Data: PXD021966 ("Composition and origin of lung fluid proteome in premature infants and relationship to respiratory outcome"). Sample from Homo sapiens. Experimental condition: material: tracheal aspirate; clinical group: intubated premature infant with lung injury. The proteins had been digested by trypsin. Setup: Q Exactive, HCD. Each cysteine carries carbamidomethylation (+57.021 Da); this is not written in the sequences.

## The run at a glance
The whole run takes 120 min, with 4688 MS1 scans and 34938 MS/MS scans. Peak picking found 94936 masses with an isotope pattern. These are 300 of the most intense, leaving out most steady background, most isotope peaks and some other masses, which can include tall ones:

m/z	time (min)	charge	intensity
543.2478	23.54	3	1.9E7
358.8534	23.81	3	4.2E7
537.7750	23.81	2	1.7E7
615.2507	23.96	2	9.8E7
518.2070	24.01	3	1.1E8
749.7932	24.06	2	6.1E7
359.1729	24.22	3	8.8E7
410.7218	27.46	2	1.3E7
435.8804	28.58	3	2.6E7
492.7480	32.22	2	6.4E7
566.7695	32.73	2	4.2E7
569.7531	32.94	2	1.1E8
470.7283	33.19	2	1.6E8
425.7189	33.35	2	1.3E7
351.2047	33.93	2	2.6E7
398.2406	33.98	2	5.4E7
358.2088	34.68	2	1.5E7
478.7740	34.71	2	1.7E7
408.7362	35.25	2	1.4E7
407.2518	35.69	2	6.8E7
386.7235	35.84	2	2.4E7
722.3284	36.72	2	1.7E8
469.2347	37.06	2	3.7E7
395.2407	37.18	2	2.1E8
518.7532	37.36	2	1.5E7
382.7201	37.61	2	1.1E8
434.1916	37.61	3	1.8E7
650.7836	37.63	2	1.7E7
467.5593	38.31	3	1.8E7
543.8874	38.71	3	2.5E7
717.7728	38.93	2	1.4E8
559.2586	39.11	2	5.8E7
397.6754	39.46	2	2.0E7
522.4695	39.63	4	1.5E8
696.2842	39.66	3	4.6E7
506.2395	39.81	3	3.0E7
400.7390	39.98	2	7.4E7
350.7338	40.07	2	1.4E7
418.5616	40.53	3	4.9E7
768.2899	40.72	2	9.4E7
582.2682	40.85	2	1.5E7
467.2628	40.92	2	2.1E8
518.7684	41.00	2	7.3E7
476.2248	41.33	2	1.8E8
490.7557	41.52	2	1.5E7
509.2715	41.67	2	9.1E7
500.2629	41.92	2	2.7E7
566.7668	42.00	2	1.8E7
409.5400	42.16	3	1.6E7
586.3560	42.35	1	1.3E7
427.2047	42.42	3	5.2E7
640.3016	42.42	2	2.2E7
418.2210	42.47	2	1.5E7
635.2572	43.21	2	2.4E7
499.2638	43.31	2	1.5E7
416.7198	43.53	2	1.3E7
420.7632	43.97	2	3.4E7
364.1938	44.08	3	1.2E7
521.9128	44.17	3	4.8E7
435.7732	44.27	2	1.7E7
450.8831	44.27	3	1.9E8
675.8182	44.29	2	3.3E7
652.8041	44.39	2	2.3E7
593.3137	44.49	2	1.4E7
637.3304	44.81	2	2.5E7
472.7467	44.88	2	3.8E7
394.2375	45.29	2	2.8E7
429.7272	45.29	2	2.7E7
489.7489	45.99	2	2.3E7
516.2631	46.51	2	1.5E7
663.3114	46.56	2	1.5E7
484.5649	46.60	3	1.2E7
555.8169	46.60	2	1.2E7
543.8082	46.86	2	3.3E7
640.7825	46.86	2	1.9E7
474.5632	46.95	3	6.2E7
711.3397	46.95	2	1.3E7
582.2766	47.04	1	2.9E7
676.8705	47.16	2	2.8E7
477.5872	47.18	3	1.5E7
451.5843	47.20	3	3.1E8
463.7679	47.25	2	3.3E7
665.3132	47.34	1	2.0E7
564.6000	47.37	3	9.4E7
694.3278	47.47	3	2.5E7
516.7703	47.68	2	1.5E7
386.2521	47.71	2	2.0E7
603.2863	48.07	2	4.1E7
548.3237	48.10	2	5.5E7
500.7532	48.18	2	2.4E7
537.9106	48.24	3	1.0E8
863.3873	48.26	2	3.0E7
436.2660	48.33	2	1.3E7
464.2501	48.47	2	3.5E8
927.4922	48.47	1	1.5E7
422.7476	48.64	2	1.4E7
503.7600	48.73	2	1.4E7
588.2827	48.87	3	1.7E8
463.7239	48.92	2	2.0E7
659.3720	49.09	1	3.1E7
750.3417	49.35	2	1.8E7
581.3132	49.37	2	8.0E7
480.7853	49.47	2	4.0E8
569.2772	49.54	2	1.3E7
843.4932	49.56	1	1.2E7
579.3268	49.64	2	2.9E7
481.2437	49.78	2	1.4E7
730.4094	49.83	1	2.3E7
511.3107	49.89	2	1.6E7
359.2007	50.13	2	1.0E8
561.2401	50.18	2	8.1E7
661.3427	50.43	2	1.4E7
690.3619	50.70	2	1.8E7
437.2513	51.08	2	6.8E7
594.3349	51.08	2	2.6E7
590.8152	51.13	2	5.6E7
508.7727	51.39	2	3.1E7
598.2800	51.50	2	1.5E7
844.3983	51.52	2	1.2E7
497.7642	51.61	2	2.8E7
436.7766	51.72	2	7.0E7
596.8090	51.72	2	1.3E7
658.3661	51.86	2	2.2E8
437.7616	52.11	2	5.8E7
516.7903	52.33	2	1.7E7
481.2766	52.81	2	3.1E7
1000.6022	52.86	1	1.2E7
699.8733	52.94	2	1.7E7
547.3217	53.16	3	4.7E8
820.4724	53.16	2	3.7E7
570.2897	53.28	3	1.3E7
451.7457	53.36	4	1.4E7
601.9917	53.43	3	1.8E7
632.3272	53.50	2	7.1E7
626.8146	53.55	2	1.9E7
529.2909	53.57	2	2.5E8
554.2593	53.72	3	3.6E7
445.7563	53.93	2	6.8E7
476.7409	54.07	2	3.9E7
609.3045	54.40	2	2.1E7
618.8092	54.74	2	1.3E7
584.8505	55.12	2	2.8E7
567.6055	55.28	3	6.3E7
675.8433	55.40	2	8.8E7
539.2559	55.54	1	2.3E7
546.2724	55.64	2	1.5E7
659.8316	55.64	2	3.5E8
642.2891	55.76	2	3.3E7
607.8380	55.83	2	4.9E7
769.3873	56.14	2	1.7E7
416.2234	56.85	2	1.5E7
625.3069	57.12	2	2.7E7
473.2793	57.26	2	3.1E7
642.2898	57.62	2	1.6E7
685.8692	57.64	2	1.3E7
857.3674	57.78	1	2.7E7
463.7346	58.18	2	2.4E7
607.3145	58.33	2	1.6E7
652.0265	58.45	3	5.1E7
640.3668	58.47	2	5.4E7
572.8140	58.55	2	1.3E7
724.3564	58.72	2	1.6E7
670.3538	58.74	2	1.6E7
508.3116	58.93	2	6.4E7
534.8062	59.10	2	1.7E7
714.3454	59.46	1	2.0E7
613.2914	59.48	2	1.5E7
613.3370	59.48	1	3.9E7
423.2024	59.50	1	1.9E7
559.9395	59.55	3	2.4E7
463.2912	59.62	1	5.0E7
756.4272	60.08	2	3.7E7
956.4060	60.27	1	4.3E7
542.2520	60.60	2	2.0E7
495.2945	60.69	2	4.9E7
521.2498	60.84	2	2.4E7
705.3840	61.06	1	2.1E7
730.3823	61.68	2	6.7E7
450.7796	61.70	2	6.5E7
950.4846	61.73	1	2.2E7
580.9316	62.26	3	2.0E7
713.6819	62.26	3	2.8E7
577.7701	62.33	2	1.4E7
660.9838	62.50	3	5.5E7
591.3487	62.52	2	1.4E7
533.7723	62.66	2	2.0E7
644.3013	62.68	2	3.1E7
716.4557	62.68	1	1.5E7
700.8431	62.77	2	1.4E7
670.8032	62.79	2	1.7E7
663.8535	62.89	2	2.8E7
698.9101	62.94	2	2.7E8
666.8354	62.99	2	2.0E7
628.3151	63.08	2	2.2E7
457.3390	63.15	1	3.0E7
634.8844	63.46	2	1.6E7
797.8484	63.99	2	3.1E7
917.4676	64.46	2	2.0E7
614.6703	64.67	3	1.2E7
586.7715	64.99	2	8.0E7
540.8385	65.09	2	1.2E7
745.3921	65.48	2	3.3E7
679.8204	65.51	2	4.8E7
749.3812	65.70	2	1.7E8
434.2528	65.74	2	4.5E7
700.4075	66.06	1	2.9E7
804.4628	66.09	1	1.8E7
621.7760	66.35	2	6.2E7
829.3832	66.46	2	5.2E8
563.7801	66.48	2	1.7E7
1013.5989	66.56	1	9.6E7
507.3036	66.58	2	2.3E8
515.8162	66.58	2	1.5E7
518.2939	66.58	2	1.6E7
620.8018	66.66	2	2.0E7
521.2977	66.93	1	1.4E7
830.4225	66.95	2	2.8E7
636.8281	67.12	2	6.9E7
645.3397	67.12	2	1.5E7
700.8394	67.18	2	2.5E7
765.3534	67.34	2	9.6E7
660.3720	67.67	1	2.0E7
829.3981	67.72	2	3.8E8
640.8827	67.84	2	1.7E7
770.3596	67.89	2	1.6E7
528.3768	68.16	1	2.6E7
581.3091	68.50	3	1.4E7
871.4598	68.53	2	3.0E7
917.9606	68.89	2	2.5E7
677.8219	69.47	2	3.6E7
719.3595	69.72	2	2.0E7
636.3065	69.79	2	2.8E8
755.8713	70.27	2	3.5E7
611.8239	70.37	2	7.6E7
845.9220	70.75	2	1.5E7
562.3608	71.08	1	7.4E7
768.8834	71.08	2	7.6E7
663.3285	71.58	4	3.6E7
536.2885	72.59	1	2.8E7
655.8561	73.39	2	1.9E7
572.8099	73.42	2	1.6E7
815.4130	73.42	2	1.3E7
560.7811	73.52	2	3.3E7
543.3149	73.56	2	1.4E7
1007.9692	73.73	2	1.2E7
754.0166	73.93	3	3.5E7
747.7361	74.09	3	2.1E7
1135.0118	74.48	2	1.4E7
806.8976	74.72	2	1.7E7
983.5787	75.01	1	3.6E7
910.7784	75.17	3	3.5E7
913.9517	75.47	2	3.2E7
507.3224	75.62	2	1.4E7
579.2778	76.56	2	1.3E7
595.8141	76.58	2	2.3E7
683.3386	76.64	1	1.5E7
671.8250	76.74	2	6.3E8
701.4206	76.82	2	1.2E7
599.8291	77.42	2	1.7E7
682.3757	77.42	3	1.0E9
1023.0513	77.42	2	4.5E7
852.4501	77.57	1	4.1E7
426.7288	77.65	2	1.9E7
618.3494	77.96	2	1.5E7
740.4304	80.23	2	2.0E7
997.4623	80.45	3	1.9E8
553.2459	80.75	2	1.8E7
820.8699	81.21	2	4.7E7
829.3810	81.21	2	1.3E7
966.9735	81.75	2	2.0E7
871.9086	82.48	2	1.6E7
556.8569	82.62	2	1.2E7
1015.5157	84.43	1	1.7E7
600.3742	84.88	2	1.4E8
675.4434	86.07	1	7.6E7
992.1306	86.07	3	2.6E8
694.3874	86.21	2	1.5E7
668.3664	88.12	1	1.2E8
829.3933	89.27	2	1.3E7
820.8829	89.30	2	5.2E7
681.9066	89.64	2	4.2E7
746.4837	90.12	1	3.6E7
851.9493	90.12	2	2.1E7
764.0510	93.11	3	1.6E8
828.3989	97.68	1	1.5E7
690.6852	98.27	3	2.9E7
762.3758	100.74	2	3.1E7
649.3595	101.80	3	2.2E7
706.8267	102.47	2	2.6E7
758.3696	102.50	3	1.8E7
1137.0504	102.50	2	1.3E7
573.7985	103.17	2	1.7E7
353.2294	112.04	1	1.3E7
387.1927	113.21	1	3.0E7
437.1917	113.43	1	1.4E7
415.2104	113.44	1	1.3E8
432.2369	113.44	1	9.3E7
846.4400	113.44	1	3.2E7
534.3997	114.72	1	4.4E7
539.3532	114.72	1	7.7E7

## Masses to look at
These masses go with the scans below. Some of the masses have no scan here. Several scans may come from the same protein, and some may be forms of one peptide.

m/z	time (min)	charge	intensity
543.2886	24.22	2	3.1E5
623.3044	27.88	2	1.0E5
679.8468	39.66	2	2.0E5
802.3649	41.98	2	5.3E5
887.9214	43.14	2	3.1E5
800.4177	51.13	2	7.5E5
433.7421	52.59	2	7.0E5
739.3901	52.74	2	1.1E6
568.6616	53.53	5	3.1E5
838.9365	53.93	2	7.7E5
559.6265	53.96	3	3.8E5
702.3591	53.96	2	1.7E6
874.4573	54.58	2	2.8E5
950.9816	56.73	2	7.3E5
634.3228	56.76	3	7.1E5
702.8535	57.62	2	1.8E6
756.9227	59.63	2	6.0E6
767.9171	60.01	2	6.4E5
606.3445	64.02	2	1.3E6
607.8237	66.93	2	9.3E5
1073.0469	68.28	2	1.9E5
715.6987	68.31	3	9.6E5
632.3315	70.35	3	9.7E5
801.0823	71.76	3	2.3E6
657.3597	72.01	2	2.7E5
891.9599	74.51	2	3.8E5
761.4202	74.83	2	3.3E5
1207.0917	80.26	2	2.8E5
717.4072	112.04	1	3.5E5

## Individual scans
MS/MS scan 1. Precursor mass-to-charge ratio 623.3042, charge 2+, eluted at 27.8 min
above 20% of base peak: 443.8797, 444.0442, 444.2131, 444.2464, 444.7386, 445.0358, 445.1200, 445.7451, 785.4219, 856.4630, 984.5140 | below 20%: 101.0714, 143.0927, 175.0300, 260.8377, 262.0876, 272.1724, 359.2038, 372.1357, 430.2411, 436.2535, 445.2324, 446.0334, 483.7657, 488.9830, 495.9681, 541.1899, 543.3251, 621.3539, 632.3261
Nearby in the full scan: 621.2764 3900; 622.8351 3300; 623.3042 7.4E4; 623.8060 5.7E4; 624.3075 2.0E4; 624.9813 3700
Ranked matches: {"CTQAGGQLASPR": 0.99}
Ion assignments: 101.07 -> immonium Q, 262.09 -> b(2), 272.17 -> y(2), 359.20 -> y(3), 372.14 -> b(3)-H2O, 430.24 -> y(4), 543.33 -> y(5), 785.42 -> y(8), 856.46 -> y(9), 984.51 -> y(10)

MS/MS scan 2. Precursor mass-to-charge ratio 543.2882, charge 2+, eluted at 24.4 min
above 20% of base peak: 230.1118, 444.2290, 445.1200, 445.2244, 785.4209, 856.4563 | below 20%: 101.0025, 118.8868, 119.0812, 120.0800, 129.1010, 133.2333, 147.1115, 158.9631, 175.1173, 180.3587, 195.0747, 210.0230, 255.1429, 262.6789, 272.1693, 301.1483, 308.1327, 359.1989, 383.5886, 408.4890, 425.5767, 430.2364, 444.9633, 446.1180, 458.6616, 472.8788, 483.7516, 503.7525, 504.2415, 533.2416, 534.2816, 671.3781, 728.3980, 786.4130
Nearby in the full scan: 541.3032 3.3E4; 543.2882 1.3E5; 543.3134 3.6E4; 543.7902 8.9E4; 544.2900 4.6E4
Against scan 1, the neutral mass is about 160.03 Da lighter. The peaks in common include that scan's y(2), y(3), y(4), y(8) and y(9).
Ranked matches: {"TQAGGQLASPR": 0.99}
Ion assignments: 175.12 -> y(1), 230.11 -> b(2), 255.14 -> y(2)-NH3, 272.17 -> y(2), 301.15 -> b(3), 359.20 -> y(3), 430.24 -> y(4), 483.75 -> y(10)-H2O++, 534.28 -> p-H2O++, 671.38 -> y(6), 728.40 -> y(7), 785.42 -> y(8), 856.46 -> y(9)

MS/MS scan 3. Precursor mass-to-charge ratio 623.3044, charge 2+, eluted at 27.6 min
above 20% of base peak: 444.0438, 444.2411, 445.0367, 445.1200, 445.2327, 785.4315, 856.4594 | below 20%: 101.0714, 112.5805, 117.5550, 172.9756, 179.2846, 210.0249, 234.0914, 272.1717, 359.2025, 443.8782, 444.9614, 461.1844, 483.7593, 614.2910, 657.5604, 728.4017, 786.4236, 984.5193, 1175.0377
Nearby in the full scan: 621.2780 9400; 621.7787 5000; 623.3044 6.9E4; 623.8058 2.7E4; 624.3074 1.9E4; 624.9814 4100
Same precursor as scan 1 and at about the same time. Recurring here: that scan's y(2), y(3), y(8), y(9) and y(10).
Ranked matches: {"CTQAGGQLASPR": 0.99}
Ion assignments: 101.07 -> immonium Q, 234.09 -> a(2), 272.17 -> y(2), 359.20 -> y(3), 461.18 -> b(4), 483.76 -> y(10)-H2O++, 614.29 -> p-H2O++, 728.40 -> y(7), 785.43 -> y(8), 856.46 -> y(9), 984.52 -> y(10)

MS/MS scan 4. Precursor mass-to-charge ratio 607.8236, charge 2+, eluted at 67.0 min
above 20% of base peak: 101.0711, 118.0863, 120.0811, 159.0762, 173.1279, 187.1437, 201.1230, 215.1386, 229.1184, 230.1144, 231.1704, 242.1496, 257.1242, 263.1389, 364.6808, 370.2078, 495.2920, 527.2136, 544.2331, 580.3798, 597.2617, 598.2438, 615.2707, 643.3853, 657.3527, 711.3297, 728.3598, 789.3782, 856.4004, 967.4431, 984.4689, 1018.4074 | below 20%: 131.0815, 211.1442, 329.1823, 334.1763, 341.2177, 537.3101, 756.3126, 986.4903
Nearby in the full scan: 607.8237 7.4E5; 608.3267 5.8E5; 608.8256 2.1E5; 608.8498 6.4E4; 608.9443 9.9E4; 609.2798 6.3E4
Ranked matches: {"SAAENAALQQLV": 0.99}
Ion assignments: 101.07 -> immonium Q, 118.09 -> y(1), 131.08 -> a(2), 159.08 -> b(2), 230.11 -> b(3), 231.17 -> y(2), 242.15 -> internal LQ, 257.12 -> internal QQ, 341.22 -> y(3)-H2O, 370.21 -> internal LQQ, 527.21 -> b(6)-NH3, 544.23 -> b(6), 597.26 -> b(7)-H2O, 598.24 -> b(7)-NH3, 615.27 -> b(7), 711.33 -> b(8)-NH3, 728.36 -> b(8), 856.40 -> b(9), 967.44 -> b(10)-NH3, 984.47 -> b(10)

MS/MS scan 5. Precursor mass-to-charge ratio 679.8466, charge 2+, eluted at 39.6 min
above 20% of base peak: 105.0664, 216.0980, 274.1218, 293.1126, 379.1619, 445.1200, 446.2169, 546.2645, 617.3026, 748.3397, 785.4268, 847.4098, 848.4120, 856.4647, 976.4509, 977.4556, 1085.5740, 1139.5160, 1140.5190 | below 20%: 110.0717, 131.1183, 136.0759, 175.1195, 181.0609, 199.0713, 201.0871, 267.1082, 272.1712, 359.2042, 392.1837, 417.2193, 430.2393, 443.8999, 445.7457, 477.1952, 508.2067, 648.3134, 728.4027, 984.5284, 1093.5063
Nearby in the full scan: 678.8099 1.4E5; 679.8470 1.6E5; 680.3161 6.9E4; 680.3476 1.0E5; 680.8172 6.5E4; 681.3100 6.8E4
Against scan 3, this peptide measures about 113.08 Da heavier. The peaks in common include that scan's y(2), y(3), y(7), y(8), y(9) and y(10).
Ranked matches: {"LCTQAGGQLASPR": 0.99}
Ion assignments: 175.12 -> y(1), 272.17 -> y(2), 274.12 -> b(2), 359.20 -> y(3), 430.24 -> y(4), 728.40 -> y(7), 785.43 -> y(8), 856.46 -> y(9), 984.53 -> y(10), 1085.57 -> y(11)

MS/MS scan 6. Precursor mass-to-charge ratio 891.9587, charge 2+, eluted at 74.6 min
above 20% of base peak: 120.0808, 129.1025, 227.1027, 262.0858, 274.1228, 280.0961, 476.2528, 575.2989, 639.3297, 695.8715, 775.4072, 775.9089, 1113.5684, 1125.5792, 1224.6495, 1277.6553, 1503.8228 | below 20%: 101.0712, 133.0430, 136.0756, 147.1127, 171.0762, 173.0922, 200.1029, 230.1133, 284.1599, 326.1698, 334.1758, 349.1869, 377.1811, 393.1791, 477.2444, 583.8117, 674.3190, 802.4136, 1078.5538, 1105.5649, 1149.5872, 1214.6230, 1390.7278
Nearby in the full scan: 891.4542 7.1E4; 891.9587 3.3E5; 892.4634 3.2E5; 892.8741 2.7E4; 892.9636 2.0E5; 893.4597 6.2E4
Ranked matches: {"TAGFVKPFTEAQLLCT": 0.99}
Ion assignments: 101.07 -> immonium Q, 120.08 -> immonium F, 133.04 -> immonium C(cam), 173.09 -> b(2), 200.10 -> internal AQ, 230.11 -> b(3), 262.09 -> y(2)-H2O, 274.12 -> internal LC, 280.10 -> y(2), 349.19 -> a(4), 377.18 -> b(4), 393.18 -> y(3), 476.25 -> b(5), 575.30 -> b(11)++, 639.33 -> b(12)++, 695.87 -> b(13)++, 1078.55 -> b(10), 1149.59 -> b(11), 1277.66 -> b(12), 1390.73 -> b(13), 1503.82 -> b(14)

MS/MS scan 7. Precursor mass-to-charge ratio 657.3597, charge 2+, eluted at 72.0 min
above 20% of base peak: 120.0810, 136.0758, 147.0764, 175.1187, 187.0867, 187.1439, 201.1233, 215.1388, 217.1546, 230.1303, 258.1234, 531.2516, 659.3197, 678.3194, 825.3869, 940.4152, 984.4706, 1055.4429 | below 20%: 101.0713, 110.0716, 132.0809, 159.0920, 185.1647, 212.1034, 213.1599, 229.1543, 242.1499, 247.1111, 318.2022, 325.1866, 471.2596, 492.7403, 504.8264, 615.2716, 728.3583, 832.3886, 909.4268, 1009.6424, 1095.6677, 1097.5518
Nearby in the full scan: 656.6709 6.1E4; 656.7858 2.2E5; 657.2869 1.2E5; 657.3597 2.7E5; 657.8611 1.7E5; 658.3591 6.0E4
Compared with scan 4, this peptide measures about 99.07 Da heavier. Shared peaks include that scan's b(7), b(8) and b(10). Shifted by that mass: that scan's y(1) to 217.15 (y(2) here).
Ranked matches: {"SAAENAALQQLVV": 0.80}
Ion assignments: 101.07 -> immonium Q, 212.10 -> b(3)-H2O, 217.15 -> y(2), 615.27 -> b(7), 728.36 -> b(8), 984.47 -> b(10), 1097.55 -> b(11)

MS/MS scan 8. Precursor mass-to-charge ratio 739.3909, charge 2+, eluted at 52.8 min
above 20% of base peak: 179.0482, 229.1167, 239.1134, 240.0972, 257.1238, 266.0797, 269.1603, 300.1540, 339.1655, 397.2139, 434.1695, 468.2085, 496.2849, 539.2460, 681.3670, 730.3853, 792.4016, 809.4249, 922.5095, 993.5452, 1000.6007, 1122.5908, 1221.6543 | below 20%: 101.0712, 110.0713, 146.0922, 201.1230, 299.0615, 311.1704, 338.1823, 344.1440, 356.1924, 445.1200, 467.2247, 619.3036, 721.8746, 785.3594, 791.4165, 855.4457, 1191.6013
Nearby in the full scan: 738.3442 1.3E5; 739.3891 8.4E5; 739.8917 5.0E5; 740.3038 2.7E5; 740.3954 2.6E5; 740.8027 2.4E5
Ranked matches: {"QQVEALQGQVQHL": 0.99}
Ion assignments: 101.07 -> a(1), 110.07 -> immonium H, 201.12 -> internal VE-CO, 229.12 -> internal VE, 239.11 -> b(2)-H2O, 240.10 -> b(2)-NH3, 257.12 -> b(2), 269.16 -> y(2), 300.15 -> internal VEA, 338.18 -> b(3)-H2O, 339.17 -> b(3)-NH3, 356.19 -> b(3), 467.22 -> b(4)-H2O, 468.21 -> b(4)-NH3, 496.28 -> y(4), 539.25 -> b(5)-NH3, 681.37 -> y(6), 730.39 -> p-H2O++, 792.40 -> y(7)-NH3, 809.42 -> y(7), 922.51 -> y(8), 993.55 -> y(9), 1122.59 -> y(10), 1191.60 -> b(11)-H2O, 1221.65 -> y(11)

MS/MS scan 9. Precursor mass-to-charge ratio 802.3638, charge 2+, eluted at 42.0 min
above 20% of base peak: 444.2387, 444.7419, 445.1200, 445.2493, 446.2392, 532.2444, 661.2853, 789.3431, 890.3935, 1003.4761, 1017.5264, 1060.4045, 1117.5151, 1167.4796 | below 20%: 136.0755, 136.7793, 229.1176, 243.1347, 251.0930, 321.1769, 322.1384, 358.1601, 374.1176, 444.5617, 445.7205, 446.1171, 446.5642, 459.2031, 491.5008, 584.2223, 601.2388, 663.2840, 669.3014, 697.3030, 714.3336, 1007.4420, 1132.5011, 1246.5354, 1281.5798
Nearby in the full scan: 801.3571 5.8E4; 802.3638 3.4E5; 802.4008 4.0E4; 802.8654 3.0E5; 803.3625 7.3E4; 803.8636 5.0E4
Ranked matches: {"LDEENLTQENQDR": 0.99}
Ion assignments: 229.12 -> b(2), 358.16 -> b(3), 374.12 -> internal DEE, 532.24 -> y(4), 584.22 -> b(5)-NH3, 601.24 -> b(5), 661.29 -> y(5), 697.30 -> b(6)-NH3, 714.33 -> b(6), 789.34 -> y(6), 890.39 -> y(7), 1003.48 -> y(8), 1117.52 -> y(9)

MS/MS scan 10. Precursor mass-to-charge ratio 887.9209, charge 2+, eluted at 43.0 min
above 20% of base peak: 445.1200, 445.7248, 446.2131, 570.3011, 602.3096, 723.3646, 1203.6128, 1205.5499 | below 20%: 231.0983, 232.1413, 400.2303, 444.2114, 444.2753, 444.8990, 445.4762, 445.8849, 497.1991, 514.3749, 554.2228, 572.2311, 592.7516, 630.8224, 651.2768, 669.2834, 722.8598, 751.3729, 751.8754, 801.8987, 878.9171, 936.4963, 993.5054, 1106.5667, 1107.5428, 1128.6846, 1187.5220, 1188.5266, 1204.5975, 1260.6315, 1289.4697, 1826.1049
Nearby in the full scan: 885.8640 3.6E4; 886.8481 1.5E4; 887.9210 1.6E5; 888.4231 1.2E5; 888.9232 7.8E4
Ranked matches: {"GDTGPSGPP[+15.9949]GPP[+15.9949]GVP[+15.9949]GPAGR": 0.70}
Ion assignments: 232.14 -> y(2), 400.23 -> y(4), 497.20 -> b(6)-H2O, 554.22 -> b(7)-H2O, 570.30 -> y(6), 572.23 -> b(7), 602.31 -> y(13)++, 630.82 -> y(14)++, 651.28 -> b(8)-H2O, 669.28 -> b(8), 722.86 -> y(16)++, 723.36 -> y(16)++ M+1, 751.37 -> y(17)++, 751.88 -> y(17)++ M+1, 801.90 -> y(18)++, 878.92 -> p-H2O++, 936.50 -> y(10), 993.51 -> y(11), 1106.57 -> y(12), 1187.52 -> b(14)-H2O, 1188.53 -> b(14)-H2O M+1, 1203.61 -> y(13), 1205.55 -> b(14), 1260.63 -> y(14)

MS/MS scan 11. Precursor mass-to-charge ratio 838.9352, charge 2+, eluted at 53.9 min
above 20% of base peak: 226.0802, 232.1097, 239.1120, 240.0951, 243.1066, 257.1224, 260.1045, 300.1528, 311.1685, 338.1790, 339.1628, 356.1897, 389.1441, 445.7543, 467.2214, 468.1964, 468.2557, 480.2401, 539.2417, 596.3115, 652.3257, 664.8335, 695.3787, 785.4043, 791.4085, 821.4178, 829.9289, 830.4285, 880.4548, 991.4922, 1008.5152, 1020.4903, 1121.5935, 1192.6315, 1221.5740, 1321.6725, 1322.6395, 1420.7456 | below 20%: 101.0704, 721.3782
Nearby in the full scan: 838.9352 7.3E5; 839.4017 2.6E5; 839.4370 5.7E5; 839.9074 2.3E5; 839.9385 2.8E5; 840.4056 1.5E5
Compared with scan 8, this peptide measures about 199.09 Da heavier. The peaks in common include that scan's b(2) and b(3). Moved by the same mass: that scan's y(2) to 468.26 (y(4) here), y(4) to 695.38 (y(6) here), y(6) to 880.45 (y(8) here), y(7) to 1008.52 (y(9) here), y(8) to 1121.59 (y(10) here).
Ranked matches: {"QQVEALQGQVQHLQA": 0.99}
Ion assignments: 101.07 -> a(1), 239.11 -> b(2)-H2O, 240.10 -> b(2)-NH3, 257.12 -> b(2), 300.15 -> internal VEA, 338.18 -> b(3)-H2O, 339.16 -> b(3)-NH3, 356.19 -> b(3), 467.22 -> b(4)-H2O, 468.26 -> y(4), 539.24 -> b(5)-NH3, 596.31 -> y(5), 652.33 -> b(6)-NH3, 664.83 -> b(12)-H2O++, 695.38 -> y(6), 721.38 -> b(13)-H2O++, 785.40 -> b(14)-H2O++, 829.93 -> p-H2O++, 830.43 -> p-NH3++, 880.45 -> y(8), 991.49 -> y(9)-NH3, 1008.52 -> y(9), 1121.59 -> y(10), 1192.63 -> y(11), 1321.67 -> y(12), 1420.75 -> y(13)

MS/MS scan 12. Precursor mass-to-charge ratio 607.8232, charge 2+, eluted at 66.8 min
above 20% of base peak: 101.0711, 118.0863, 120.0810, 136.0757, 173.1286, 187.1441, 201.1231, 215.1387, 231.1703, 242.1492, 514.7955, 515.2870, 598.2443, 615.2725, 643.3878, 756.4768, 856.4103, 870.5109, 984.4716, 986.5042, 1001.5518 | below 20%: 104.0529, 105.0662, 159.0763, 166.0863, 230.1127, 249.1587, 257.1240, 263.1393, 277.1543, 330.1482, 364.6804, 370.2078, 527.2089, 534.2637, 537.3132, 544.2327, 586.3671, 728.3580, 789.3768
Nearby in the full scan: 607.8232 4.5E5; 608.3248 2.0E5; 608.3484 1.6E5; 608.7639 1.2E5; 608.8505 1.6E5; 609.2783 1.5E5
The same precursor as scan 4 and at about the same time. Shared peaks include scan 4's b(3), b(6), b(7), b(8), b(9), b(10), y(1) and y(2).
Ranked matches: {"SAAENAALQQLV": 0.99}
Ion assignments: 101.07 -> immonium Q, 118.09 -> y(1), 159.08 -> b(2), 230.11 -> b(3), 231.17 -> y(2), 257.12 -> internal NAA, 370.21 -> internal LQQ, 527.21 -> b(6)-NH3, 544.23 -> b(6), 598.24 -> b(7)-NH3, 615.27 -> b(7), 728.36 -> b(8), 856.41 -> b(9), 984.47 -> b(10)

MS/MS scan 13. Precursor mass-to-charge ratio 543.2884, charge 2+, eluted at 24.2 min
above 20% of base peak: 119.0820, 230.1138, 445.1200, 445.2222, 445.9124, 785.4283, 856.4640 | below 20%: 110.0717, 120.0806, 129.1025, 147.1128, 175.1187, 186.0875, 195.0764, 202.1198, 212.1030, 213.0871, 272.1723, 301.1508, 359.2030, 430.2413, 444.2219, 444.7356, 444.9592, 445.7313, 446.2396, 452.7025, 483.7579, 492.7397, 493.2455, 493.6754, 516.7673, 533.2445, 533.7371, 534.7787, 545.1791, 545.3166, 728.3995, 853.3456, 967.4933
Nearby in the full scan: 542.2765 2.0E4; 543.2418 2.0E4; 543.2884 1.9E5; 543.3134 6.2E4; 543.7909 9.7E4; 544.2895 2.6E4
Same precursor as scan 2 and at about the same time. Recurring here: that scan's b(3), y(1), y(2), y(3), y(4), y(7), y(8) and y(9).
Ranked matches: {"TQAGGQLASPR": 0.99}
Ion assignments: 175.12 -> y(1), 186.09 -> internal GQ, 202.12 -> a(2), 212.10 -> b(2)-H2O, 213.09 -> b(2)-NH3, 230.11 -> b(2), 272.17 -> y(2), 301.15 -> b(3), 359.20 -> y(3), 430.24 -> y(4), 483.76 -> y(10)-H2O++, 534.78 -> p-NH3++, 728.40 -> y(7), 785.43 -> y(8), 856.46 -> y(9), 967.49 -> y(10)-NH3

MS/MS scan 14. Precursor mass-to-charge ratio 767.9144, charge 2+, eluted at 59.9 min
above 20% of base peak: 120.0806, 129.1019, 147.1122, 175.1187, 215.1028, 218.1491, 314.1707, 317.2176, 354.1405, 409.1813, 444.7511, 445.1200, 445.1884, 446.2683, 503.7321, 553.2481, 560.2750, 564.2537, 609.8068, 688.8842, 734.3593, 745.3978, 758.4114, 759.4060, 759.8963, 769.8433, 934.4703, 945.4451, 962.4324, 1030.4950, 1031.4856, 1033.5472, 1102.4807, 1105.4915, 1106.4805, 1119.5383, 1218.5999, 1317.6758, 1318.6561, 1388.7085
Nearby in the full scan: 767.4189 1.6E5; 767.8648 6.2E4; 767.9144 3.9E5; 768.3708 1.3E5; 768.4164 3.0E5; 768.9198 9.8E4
Ranked matches: {"SAAENAALQQLVVAK with a sodium ion in place of a proton (+21.982 Da) (unlocalised)": 0.30}
Ion assignments: 129.10 -> y(1)-H2O, 147.11 -> y(1), 218.15 -> y(2), 317.22 -> y(3), 1119.54 -> b(11), 1218.60 -> b(12), 1317.68 -> b(13), 1388.71 -> b(14)

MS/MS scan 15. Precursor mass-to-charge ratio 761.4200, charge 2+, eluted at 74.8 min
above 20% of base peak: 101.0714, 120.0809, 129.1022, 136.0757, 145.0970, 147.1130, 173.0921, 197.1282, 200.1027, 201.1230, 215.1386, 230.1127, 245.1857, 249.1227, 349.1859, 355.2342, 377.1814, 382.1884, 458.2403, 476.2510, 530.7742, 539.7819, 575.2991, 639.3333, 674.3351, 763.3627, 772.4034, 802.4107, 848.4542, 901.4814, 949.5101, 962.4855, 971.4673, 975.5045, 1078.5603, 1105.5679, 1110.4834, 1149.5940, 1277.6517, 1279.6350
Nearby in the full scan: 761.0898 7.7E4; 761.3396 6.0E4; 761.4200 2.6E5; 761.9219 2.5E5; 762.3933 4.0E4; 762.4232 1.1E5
Against scan 6, the neutral mass is about 261.08 Da lighter. Shared peaks include scan 6's b(3), b(4), b(5), b(10), b(11), b(11)++, b(12) and b(12)++.
Ranked matches: {"TAGFVKPFTEAQLL": 0.99}
Ion assignments: 101.07 -> immonium Q, 120.08 -> immonium F, 145.10 -> a(2), 173.09 -> b(2), 200.10 -> internal AQ, 230.11 -> b(3), 245.19 -> y(2), 249.12 -> internal FT, 349.19 -> a(4), 355.23 -> y(3)-H2O, 377.18 -> b(4), 458.24 -> b(5)-H2O, 476.25 -> b(5), 530.77 -> b(10)-H2O++, 539.78 -> b(10)++, 575.30 -> b(11)++, 639.33 -> b(12)++, 949.51 -> b(9), 1078.56 -> b(10), 1149.59 -> b(11), 1277.65 -> b(12)

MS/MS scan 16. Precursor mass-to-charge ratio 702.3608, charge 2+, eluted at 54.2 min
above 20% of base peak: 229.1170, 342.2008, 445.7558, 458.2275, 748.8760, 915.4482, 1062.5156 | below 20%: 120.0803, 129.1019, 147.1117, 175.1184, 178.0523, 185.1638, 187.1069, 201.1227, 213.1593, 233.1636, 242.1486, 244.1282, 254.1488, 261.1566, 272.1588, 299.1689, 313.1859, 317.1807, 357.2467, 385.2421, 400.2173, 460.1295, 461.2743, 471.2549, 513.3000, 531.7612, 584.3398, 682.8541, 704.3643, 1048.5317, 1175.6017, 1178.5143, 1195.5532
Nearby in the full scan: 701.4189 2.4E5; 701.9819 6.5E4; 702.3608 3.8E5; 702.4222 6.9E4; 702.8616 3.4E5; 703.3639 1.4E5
Ranked matches: {"VELFPNGQSVGEK": 0.90}
Ion assignments: 120.08 -> immonium F, 129.10 -> y(1)-H2O, 147.11 -> y(1), 187.11 -> internal SV, 201.12 -> a(2), 229.12 -> b(2), 233.16 -> internal LF-CO, 244.13 -> internal SVG, 261.16 -> internal LF, 342.20 -> b(3), 458.23 -> y(9)++, 471.25 -> b(4)-H2O, 531.76 -> y(10)++, 915.45 -> y(9), 1062.52 -> y(10), 1175.60 -> y(11)

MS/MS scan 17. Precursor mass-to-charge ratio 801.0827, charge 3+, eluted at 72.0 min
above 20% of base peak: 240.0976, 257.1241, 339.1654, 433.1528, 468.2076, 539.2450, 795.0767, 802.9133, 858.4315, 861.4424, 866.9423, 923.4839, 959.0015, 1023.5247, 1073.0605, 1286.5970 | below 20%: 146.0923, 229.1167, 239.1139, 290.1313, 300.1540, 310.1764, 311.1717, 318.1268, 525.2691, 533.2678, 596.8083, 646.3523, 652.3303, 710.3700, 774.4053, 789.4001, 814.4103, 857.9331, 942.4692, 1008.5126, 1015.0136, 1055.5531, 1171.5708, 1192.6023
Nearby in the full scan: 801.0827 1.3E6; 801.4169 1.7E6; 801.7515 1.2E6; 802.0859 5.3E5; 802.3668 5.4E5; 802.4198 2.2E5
Ranked matches: {"QQVEALQGQVQHLQAAFSQYK": 0.99}
Ion assignments: 229.12 -> internal VE, 239.11 -> b(2)-H2O, 240.10 -> b(2)-NH3, 257.12 -> b(2), 300.15 -> internal VEA, 310.18 -> y(2), 339.17 -> b(3)-NH3, 468.21 -> b(4)-NH3, 525.27 -> y(4), 539.25 -> b(5)-NH3, 596.81 -> y(10)++, 652.33 -> b(6)-NH3, 710.37 -> y(12)++, 774.41 -> y(13)++, 795.08 -> p-H2O+++, 802.91 -> y(14)++, 814.41 -> y(7), 857.93 -> y(15)-H2O++, 858.43 -> y(15)-NH3++, 866.94 -> y(15)++, 923.48 -> y(16)++, 942.47 -> y(8), 959.00 -> y(17)++, 1015.01 -> y(18)-NH3++, 1023.52 -> y(18)++, 1055.55 -> y(9), 1073.06 -> y(19)++, 1192.60 -> y(10)

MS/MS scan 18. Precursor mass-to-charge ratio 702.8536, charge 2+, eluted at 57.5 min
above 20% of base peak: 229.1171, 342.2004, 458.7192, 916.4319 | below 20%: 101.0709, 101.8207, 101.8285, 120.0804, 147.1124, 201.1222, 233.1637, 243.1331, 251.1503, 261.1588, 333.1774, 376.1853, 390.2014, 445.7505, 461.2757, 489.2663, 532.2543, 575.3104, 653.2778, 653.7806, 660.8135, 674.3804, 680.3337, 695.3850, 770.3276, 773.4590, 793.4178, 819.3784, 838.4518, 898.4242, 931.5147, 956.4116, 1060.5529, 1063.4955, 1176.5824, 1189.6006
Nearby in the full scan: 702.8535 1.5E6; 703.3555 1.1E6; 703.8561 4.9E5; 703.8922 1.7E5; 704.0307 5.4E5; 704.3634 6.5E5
Compared with scan 16, the neutral mass is about 0.99 Da heavier. The peaks in common include scan 16's b(2), b(3) and y(1). Shifted by that mass, divided by the ion's charge: scan 16's y(9) to 916.43, y(9)++ to 458.72, y(10) to 1063.50, y(10)++ to 532.25, y(11) to 1176.58.
Ranked matches: {"VELFPN[+0.9840]GQSVGEK": 0.90}
Ion assignments: 101.07 -> immonium Q, 120.08 -> immonium F, 147.11 -> y(1), 201.12 -> a(2), 229.12 -> b(2), 233.16 -> internal LF-CO, 243.13 -> internal EL, 261.16 -> internal LF, 333.18 -> y(3), 342.20 -> b(3), 390.20 -> internal ELF, 458.72 -> y(9)++, 461.28 -> a(4), 489.27 -> b(4), 532.25 -> y(10)++, 819.38 -> y(8), 898.42 -> y(9)-H2O, 916.43 -> y(9), 1063.50 -> y(10), 1176.58 -> y(11)

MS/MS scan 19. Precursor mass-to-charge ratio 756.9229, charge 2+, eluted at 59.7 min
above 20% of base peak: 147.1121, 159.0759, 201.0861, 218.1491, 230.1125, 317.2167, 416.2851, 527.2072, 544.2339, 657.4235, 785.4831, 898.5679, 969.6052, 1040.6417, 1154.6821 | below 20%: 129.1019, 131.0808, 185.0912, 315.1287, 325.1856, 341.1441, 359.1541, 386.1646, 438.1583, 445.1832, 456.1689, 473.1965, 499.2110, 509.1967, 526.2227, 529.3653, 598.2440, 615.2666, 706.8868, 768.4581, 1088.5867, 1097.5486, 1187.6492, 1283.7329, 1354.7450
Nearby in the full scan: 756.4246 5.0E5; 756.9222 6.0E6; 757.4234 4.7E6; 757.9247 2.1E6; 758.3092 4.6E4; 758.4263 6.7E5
Relative to scan 4, this peptide measures about 298.20 Da heavier. The peaks in common include scan 4's b(2), b(3), b(6) and b(7). Shifted by that mass: that scan's y(1) to 416.29 (y(4) here), y(2) to 529.37 (y(5) here).
Ranked matches: {"SAAENAALQQLVVAK": 0.99}
Ion assignments: 129.10 -> y(1)-H2O, 131.08 -> a(2), 147.11 -> y(1), 159.08 -> b(2), 201.09 -> internal AE, 218.15 -> y(2), 230.11 -> b(3), 315.13 -> internal AEN, 317.22 -> y(3), 341.14 -> b(4)-H2O, 359.15 -> b(4), 386.16 -> internal AAEN, 416.29 -> y(4), 456.17 -> b(5)-NH3, 473.20 -> b(5), 526.22 -> b(6)-H2O, 527.21 -> b(6)-NH3, 529.37 -> y(5), 544.23 -> b(6), 598.24 -> b(7)-NH3, 615.27 -> b(7), 657.42 -> y(6), 768.46 -> y(7)-NH3, 785.48 -> y(7), 898.57 -> y(8), 969.61 -> y(9), 1040.64 -> y(10), 1097.55 -> b(11), 1154.68 -> y(11), 1283.73 -> y(12)

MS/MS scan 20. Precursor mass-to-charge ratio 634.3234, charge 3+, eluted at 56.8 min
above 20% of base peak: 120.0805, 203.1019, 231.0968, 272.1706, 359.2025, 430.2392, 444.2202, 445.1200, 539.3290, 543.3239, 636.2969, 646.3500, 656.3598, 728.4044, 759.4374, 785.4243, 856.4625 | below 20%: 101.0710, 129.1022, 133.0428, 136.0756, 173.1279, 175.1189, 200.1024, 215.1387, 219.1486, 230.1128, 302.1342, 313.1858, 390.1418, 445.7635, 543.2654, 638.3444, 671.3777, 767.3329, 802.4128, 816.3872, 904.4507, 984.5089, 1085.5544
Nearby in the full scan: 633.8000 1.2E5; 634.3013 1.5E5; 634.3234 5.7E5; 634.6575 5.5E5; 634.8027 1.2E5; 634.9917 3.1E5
Compared with scan 5, the neutral mass is about 542.27 Da heavier. Shared peaks include that scan's y(2), y(3), y(4), y(7), y(8), y(9), y(10) and y(11). Shifted by that mass: that scan's b(2) to 816.39 (b(7) here).
Ranked matches: {"TEAQLLCTQAGGQLASPR": 0.99}
Ion assignments: 101.07 -> immonium Q, 133.04 -> immonium C(cam), 175.12 -> y(1), 200.10 -> internal AQ, 203.10 -> a(2), 230.11 -> internal TQ, 231.10 -> b(2), 272.17 -> y(2), 302.13 -> b(3), 313.19 -> internal AQL, 359.20 -> y(3), 390.14 -> internal CTQ, 430.24 -> y(4), 543.32 -> y(5), 638.34 -> b(6)-H2O, 656.36 -> b(6), 671.38 -> y(6), 728.40 -> y(7), 785.42 -> y(8), 816.39 -> b(7), 856.46 -> y(9), 984.51 -> y(10), 1085.55 -> y(11)

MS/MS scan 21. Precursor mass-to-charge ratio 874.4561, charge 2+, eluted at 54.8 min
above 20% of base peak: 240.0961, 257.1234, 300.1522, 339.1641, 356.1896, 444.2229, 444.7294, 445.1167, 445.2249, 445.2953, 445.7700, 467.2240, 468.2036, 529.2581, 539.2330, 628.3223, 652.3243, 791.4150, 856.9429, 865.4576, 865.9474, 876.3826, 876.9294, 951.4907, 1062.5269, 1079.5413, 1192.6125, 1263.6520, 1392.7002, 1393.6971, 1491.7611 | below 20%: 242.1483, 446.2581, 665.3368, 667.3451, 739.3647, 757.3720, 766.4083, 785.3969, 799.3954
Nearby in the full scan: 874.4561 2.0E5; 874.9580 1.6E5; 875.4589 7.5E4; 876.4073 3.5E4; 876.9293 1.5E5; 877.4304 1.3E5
Compared with scan 11, this peptide measures about 71.04 Da heavier. Recurring here: scan 11's b(2) and b(3). Shifted by that mass: scan 11's y(5) to 667.35 (y(6) here), y(6) to 766.41 (y(7) here), y(8) to 951.49 (y(9) here), y(9) to 1079.54 (y(10) here), y(11) to 1263.65 (y(12) here).
Ranked matches: {"QQVEALQGQVQHLQAA": 0.90}
Ion assignments: 240.10 -> b(2)-NH3, 242.15 -> internal LQ, 257.12 -> b(2), 300.15 -> internal VEA, 339.16 -> b(3)-NH3, 356.19 -> b(3), 467.22 -> b(4)-H2O, 468.20 -> b(4)-NH3, 539.23 -> b(5)-NH3, 652.32 -> b(6)-NH3, 665.34 -> b(12)-NH3++, 667.35 -> y(6), 766.41 -> y(7), 785.40 -> b(14)-H2O++, 865.46 -> p-H2O++, 865.95 -> p-NH3++, 951.49 -> y(9), 1062.53 -> y(10)-NH3, 1079.54 -> y(10), 1192.61 -> b(11)-NH3, 1263.65 -> y(12), 1392.70 -> y(13), 1393.70 -> y(13) M+1, 1491.76 -> y(14)

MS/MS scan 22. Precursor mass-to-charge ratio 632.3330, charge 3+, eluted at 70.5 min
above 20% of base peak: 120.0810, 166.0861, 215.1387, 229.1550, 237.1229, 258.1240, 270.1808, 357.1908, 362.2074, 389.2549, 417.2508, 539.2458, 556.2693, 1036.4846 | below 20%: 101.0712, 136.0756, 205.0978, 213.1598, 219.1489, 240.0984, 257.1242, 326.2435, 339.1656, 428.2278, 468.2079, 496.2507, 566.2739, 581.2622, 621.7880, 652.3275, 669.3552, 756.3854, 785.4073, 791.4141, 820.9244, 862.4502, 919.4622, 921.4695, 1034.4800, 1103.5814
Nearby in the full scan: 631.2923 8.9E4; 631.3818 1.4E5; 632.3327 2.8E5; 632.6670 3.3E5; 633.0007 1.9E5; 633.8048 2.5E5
Ranked matches: {"QQVEALQGQVQHLQAAF": 0.90}
Ion assignments: 101.07 -> a(1), 120.08 -> immonium F, 166.09 -> y(1), 237.12 -> y(2), 240.10 -> b(2)-NH3, 257.12 -> b(2), 339.17 -> b(3)-NH3, 468.21 -> b(4)-NH3, 539.25 -> b(5)-NH3, 556.27 -> b(5), 652.33 -> b(6)-NH3, 669.36 -> b(6), 785.41 -> b(14)-H2O++, 820.92 -> b(15)-H2O++

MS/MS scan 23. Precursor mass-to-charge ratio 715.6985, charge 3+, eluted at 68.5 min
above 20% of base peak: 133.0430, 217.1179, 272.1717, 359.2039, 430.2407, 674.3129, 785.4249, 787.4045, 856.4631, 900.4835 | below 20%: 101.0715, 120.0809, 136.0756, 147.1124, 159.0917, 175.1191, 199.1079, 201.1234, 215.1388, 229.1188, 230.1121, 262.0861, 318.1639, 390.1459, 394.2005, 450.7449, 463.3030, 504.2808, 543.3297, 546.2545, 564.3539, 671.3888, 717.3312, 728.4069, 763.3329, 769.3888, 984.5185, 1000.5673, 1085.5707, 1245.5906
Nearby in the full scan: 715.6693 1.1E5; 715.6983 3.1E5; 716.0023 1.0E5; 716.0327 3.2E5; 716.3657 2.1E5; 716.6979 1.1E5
Against scan 20, the neutral mass is about 244.13 Da heavier. Shared peaks include that scan's y(4), y(5), y(6), y(7), y(8), y(9), y(10) and y(11). Moved by the same mass: scan 20's b(3) to 546.25 (b(5) here), b(6) to 900.48 (b(8) here).
Ranked matches: {"PFTEAQLLCTQAGGQLASPR": 0.99}
Ion assignments: 101.07 -> immonium Q, 120.08 -> immonium F, 133.04 -> immonium C(cam), 175.12 -> y(1), 230.11 -> internal TQ, 262.09 -> internal CT, 272.17 -> y(2), 359.20 -> y(3), 390.15 -> internal CTQ, 430.24 -> y(4), 543.33 -> y(5), 546.25 -> b(5), 671.39 -> y(6), 674.31 -> b(6), 728.41 -> y(7), 769.39 -> b(7)-H2O, 785.42 -> y(8), 787.40 -> b(7), 856.46 -> y(9), 900.48 -> b(8), 984.52 -> y(10), 1085.57 -> y(11), 1245.59 -> y(12)

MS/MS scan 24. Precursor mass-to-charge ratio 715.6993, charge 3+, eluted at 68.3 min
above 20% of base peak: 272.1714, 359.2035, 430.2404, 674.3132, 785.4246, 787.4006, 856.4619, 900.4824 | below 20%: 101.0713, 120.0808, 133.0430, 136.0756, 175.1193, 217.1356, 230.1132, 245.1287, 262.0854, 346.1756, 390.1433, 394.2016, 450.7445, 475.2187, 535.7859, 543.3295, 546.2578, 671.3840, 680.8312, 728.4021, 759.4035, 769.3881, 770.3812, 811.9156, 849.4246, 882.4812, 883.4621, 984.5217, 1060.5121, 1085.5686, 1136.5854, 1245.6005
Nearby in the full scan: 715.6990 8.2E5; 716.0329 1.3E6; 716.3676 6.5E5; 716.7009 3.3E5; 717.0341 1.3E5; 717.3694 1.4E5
The same precursor as scan 23 and at about the same time. Recurring here: scan 23's y(5), y(6), y(7), y(8), y(9), y(10), y(11) and y(12).
Ranked matches: {"PFTEAQLLCTQAGGQLASPR": 0.99}
Ion assignments: 101.07 -> immonium Q, 120.08 -> immonium F, 133.04 -> immonium C(cam), 175.12 -> y(1), 217.14 -> a(2), 230.11 -> internal TQ, 245.13 -> b(2), 262.09 -> internal CT, 272.17 -> y(2), 346.18 -> b(3), 359.20 -> y(3), 390.14 -> internal CTQ, 430.24 -> y(4), 475.22 -> b(4), 543.33 -> y(5), 546.26 -> b(5), 671.38 -> y(6), 674.31 -> b(6), 728.40 -> y(7), 759.40 -> a(7), 769.39 -> b(7)-H2O, 785.42 -> y(8), 787.40 -> b(7), 856.46 -> y(9), 883.46 -> b(8)-NH3, 900.48 -> b(8), 984.52 -> y(10), 1060.51 -> b(9), 1085.57 -> y(11), 1245.60 -> y(12)

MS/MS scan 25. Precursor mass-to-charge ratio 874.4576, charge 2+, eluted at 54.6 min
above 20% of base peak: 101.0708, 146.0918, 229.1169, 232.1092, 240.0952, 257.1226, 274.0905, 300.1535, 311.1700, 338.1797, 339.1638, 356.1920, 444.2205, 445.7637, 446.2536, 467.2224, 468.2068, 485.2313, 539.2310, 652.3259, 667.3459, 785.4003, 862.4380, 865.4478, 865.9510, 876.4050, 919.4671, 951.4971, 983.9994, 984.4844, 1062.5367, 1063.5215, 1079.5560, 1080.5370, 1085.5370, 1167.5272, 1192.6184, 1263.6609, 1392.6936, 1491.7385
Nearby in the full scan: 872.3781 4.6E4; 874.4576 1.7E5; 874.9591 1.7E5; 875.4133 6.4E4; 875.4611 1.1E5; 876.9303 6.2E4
Same precursor as scan 21 and at about the same time. Shared peaks include that scan's b(2), b(3), y(6), y(9), y(10), y(12) and y(13).
Ranked matches: {"QQVEALQGQVQHLQAA": 0.90}
Ion assignments: 101.07 -> a(1), 229.12 -> internal VE, 240.10 -> b(2)-NH3, 257.12 -> b(2), 300.15 -> internal VEA, 338.18 -> b(3)-H2O, 339.16 -> b(3)-NH3, 356.19 -> b(3), 467.22 -> b(4)-H2O, 468.21 -> b(4)-NH3, 485.23 -> b(4), 652.33 -> b(6)-NH3, 667.35 -> y(6), 785.40 -> b(14)-H2O++, 865.45 -> p-H2O++, 865.95 -> p-NH3++, 951.50 -> y(9), 1062.54 -> y(10)-NH3, 1079.56 -> y(10), 1192.62 -> y(11), 1263.66 -> y(12), 1392.69 -> y(13)

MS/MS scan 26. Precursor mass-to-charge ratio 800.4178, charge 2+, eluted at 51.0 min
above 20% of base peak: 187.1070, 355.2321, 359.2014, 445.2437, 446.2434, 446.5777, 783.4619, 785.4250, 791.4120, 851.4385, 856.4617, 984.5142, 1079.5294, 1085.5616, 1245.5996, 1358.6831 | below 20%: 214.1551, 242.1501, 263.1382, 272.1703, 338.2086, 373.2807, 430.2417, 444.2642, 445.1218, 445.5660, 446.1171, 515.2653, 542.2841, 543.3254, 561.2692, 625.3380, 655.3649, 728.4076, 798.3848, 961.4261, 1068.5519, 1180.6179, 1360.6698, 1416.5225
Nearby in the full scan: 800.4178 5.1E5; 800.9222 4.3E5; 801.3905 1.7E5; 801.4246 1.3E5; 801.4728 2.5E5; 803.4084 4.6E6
Against scan 5, the neutral mass is about 241.14 Da heavier. Shared peaks include scan 5's y(2), y(3), y(4), y(7), y(8), y(9), y(10) and y(11). Shifted by that mass: scan 5's b(2) to 515.27 (b(4) here).
Ranked matches: {"QLLCTQAGGQLASPR": 0.99}
Ion assignments: 214.16 -> a(2), 242.15 -> b(2), 272.17 -> y(2), 338.21 -> b(3)-NH3, 355.23 -> b(3), 359.20 -> y(3), 430.24 -> y(4), 515.27 -> b(4), 543.33 -> y(5), 728.41 -> y(7), 785.43 -> y(8), 791.41 -> p-H2O++, 798.38 -> b(7)-NH3, 856.46 -> y(9), 984.51 -> y(10), 1068.55 -> y(11)-NH3, 1085.56 -> y(11), 1245.60 -> y(12), 1358.68 -> y(13)

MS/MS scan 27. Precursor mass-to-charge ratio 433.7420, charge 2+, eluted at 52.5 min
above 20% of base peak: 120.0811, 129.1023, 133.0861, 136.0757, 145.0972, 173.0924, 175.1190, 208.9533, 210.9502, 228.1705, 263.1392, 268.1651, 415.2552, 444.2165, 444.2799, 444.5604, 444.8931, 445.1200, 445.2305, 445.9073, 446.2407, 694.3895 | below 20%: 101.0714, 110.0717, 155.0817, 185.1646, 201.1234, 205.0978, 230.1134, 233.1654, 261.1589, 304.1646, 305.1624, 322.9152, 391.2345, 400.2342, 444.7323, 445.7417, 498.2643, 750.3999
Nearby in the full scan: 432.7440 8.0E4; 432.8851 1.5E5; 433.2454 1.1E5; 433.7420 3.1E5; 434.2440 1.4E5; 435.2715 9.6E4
Ranked matches: {"TAGFVKPF": 0.95}
Ion assignments: 120.08 -> immonium F, 145.10 -> a(2), 155.08 -> b(2)-H2O, 173.09 -> b(2), 230.11 -> b(3), 263.14 -> y(2), 304.16 -> internal GFV, 391.23 -> y(3), 694.39 -> y(6)

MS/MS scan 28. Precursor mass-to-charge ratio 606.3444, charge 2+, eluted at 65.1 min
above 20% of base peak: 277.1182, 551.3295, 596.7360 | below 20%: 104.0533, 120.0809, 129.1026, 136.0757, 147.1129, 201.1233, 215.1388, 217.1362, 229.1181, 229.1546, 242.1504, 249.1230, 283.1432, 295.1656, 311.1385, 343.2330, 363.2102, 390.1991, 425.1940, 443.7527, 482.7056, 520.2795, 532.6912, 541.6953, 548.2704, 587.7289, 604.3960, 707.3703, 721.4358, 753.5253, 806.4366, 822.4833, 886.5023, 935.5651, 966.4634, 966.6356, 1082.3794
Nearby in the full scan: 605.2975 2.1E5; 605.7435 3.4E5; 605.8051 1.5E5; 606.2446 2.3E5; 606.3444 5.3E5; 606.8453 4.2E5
Ranked matches: no reliable match

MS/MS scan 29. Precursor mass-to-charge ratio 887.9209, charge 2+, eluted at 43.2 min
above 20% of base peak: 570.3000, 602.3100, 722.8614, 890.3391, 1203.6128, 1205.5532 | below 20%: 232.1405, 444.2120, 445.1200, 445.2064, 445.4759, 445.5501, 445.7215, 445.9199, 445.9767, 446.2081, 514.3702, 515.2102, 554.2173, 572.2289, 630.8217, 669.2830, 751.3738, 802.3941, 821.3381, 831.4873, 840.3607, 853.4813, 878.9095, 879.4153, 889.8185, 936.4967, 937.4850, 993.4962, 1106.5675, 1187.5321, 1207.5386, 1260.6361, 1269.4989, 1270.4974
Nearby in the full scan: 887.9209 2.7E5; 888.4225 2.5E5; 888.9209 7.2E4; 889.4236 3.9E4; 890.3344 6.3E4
Ranked matches: {"GDTGPSGPP[+15.9949]GPP[+15.9949]GVP[+15.9949]GPAGR": 0.35}
Ion assignments: 232.14 -> y(2), 515.21 -> b(6), 554.22 -> b(7)-H2O, 570.30 -> y(6), 572.23 -> b(7), 602.31 -> y(13)++, 630.82 -> y(14)++, 669.28 -> b(8), 722.86 -> y(16)++, 751.37 -> y(17)++, 821.34 -> b(10)-H2O, 878.91 -> p-H2O++, 879.42 -> p-NH3++, 936.50 -> y(10), 1106.57 -> y(12), 1187.53 -> b(14)-H2O, 1203.61 -> y(13), 1205.55 -> b(14), 1260.64 -> y(14)

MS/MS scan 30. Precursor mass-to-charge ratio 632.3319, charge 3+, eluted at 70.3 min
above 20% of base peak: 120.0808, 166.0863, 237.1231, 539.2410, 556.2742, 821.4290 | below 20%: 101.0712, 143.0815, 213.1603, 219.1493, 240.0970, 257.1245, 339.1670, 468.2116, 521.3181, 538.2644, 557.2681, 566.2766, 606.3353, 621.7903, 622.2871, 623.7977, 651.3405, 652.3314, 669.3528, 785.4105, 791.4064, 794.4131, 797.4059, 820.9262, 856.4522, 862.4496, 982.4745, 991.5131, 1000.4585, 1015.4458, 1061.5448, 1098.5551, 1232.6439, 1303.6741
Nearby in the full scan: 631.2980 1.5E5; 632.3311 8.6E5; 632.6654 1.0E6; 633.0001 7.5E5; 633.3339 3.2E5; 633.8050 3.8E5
Same precursor as scan 22 and at about the same time. Shared peaks include scan 22's b(2), b(5), b(6), y(1) and y(2).
Ranked matches: {"QQVEALQGQVQHLQAAF": 0.90}
Ion assignments: 101.07 -> a(1), 120.08 -> immonium F, 143.08 -> internal AA, 166.09 -> y(1), 237.12 -> y(2), 240.10 -> b(2)-NH3, 257.12 -> b(2), 339.17 -> b(3)-NH3, 468.21 -> b(4)-NH3, 538.26 -> b(5)-H2O, 539.24 -> b(5)-NH3, 556.27 -> b(5), 651.34 -> b(6)-H2O, 652.33 -> b(6)-NH3, 669.35 -> b(6), 785.41 -> b(14)-H2O++, 794.41 -> b(14)++, 797.41 -> b(7), 820.93 -> b(15)-H2O++, 821.43 -> b(15)-NH3++, 856.45 -> b(16)-H2O++, 1098.56 -> y(10)

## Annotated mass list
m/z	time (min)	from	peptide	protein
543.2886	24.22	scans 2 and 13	TQAGGQLASPR	SFTPD
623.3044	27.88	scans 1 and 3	CTQAGGQLASPR	SFTPD
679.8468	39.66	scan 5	LCTQAGGQLASPR	SFTPD
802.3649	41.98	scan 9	LDEENLTQENQDR	SERPINA3
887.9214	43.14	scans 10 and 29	GDTGPSGPP[+15.9949]GPP[+15.9949]GVP[+15.9949]GPAGR (uncertain)	SFTPD, if the peptide is right
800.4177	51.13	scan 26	QLLCTQAGGQLASPR	SFTPD
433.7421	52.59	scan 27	TAGFVKPF	SFTPD
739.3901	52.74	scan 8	QQVEALQGQVQHL	SFTPD
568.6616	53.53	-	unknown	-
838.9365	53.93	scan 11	QQVEALQGQVQHLQA	SFTPD
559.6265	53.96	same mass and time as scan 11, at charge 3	QQVEALQGQVQHLQA	SFTPD
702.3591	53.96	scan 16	VELFPNGQSVGEK	SFTPD
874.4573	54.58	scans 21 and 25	QQVEALQGQVQHLQAA	SFTPD
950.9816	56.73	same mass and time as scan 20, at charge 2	TEAQLLCTQAGGQLASPR	SFTPD
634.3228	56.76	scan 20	TEAQLLCTQAGGQLASPR	SFTPD
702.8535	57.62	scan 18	VELFPN[+0.9840]GQSVGEK	SFTPD
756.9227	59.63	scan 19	SAAENAALQQLVVAK	SFTPD
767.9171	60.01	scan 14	SAAENAALQQLVVAK plus a sodium ion in place of a proton (+21.982 Da), site not determined (only a guess)	SFTPD, if the peptide is right
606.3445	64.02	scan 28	unknown	-
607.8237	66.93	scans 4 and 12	SAAENAALQQLV	SFTPD
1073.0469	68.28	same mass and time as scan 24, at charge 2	PFTEAQLLCTQAGGQLASPR	SFTPD
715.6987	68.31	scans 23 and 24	PFTEAQLLCTQAGGQLASPR	SFTPD
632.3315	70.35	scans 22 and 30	QQVEALQGQVQHLQAAF	SFTPD
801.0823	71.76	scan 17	QQVEALQGQVQHLQAAFSQYK	SFTPD
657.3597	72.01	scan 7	SAAENAALQQLVV (uncertain)	SFTPD, if the peptide is right
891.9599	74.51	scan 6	TAGFVKPFTEAQLLCT	SFTPD
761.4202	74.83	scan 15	TAGFVKPFTEAQLL	SFTPD
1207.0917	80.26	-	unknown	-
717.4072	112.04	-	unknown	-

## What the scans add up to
- Scans 1, 2, 3, 4, 5, 6, 8, 11, 12, 13, 15, 16, 17, 18, 19, 20, 21, 22, 23, 24, 25, 26, 27 and 30: 17 peptides of Pulmonary surfactant-associated protein D (SFTPD, P35247). These scans cover residues 229-249, 251-263 and 267-307 of its 375 residues. Scans 7, 10, 14 and 29 may belong here too.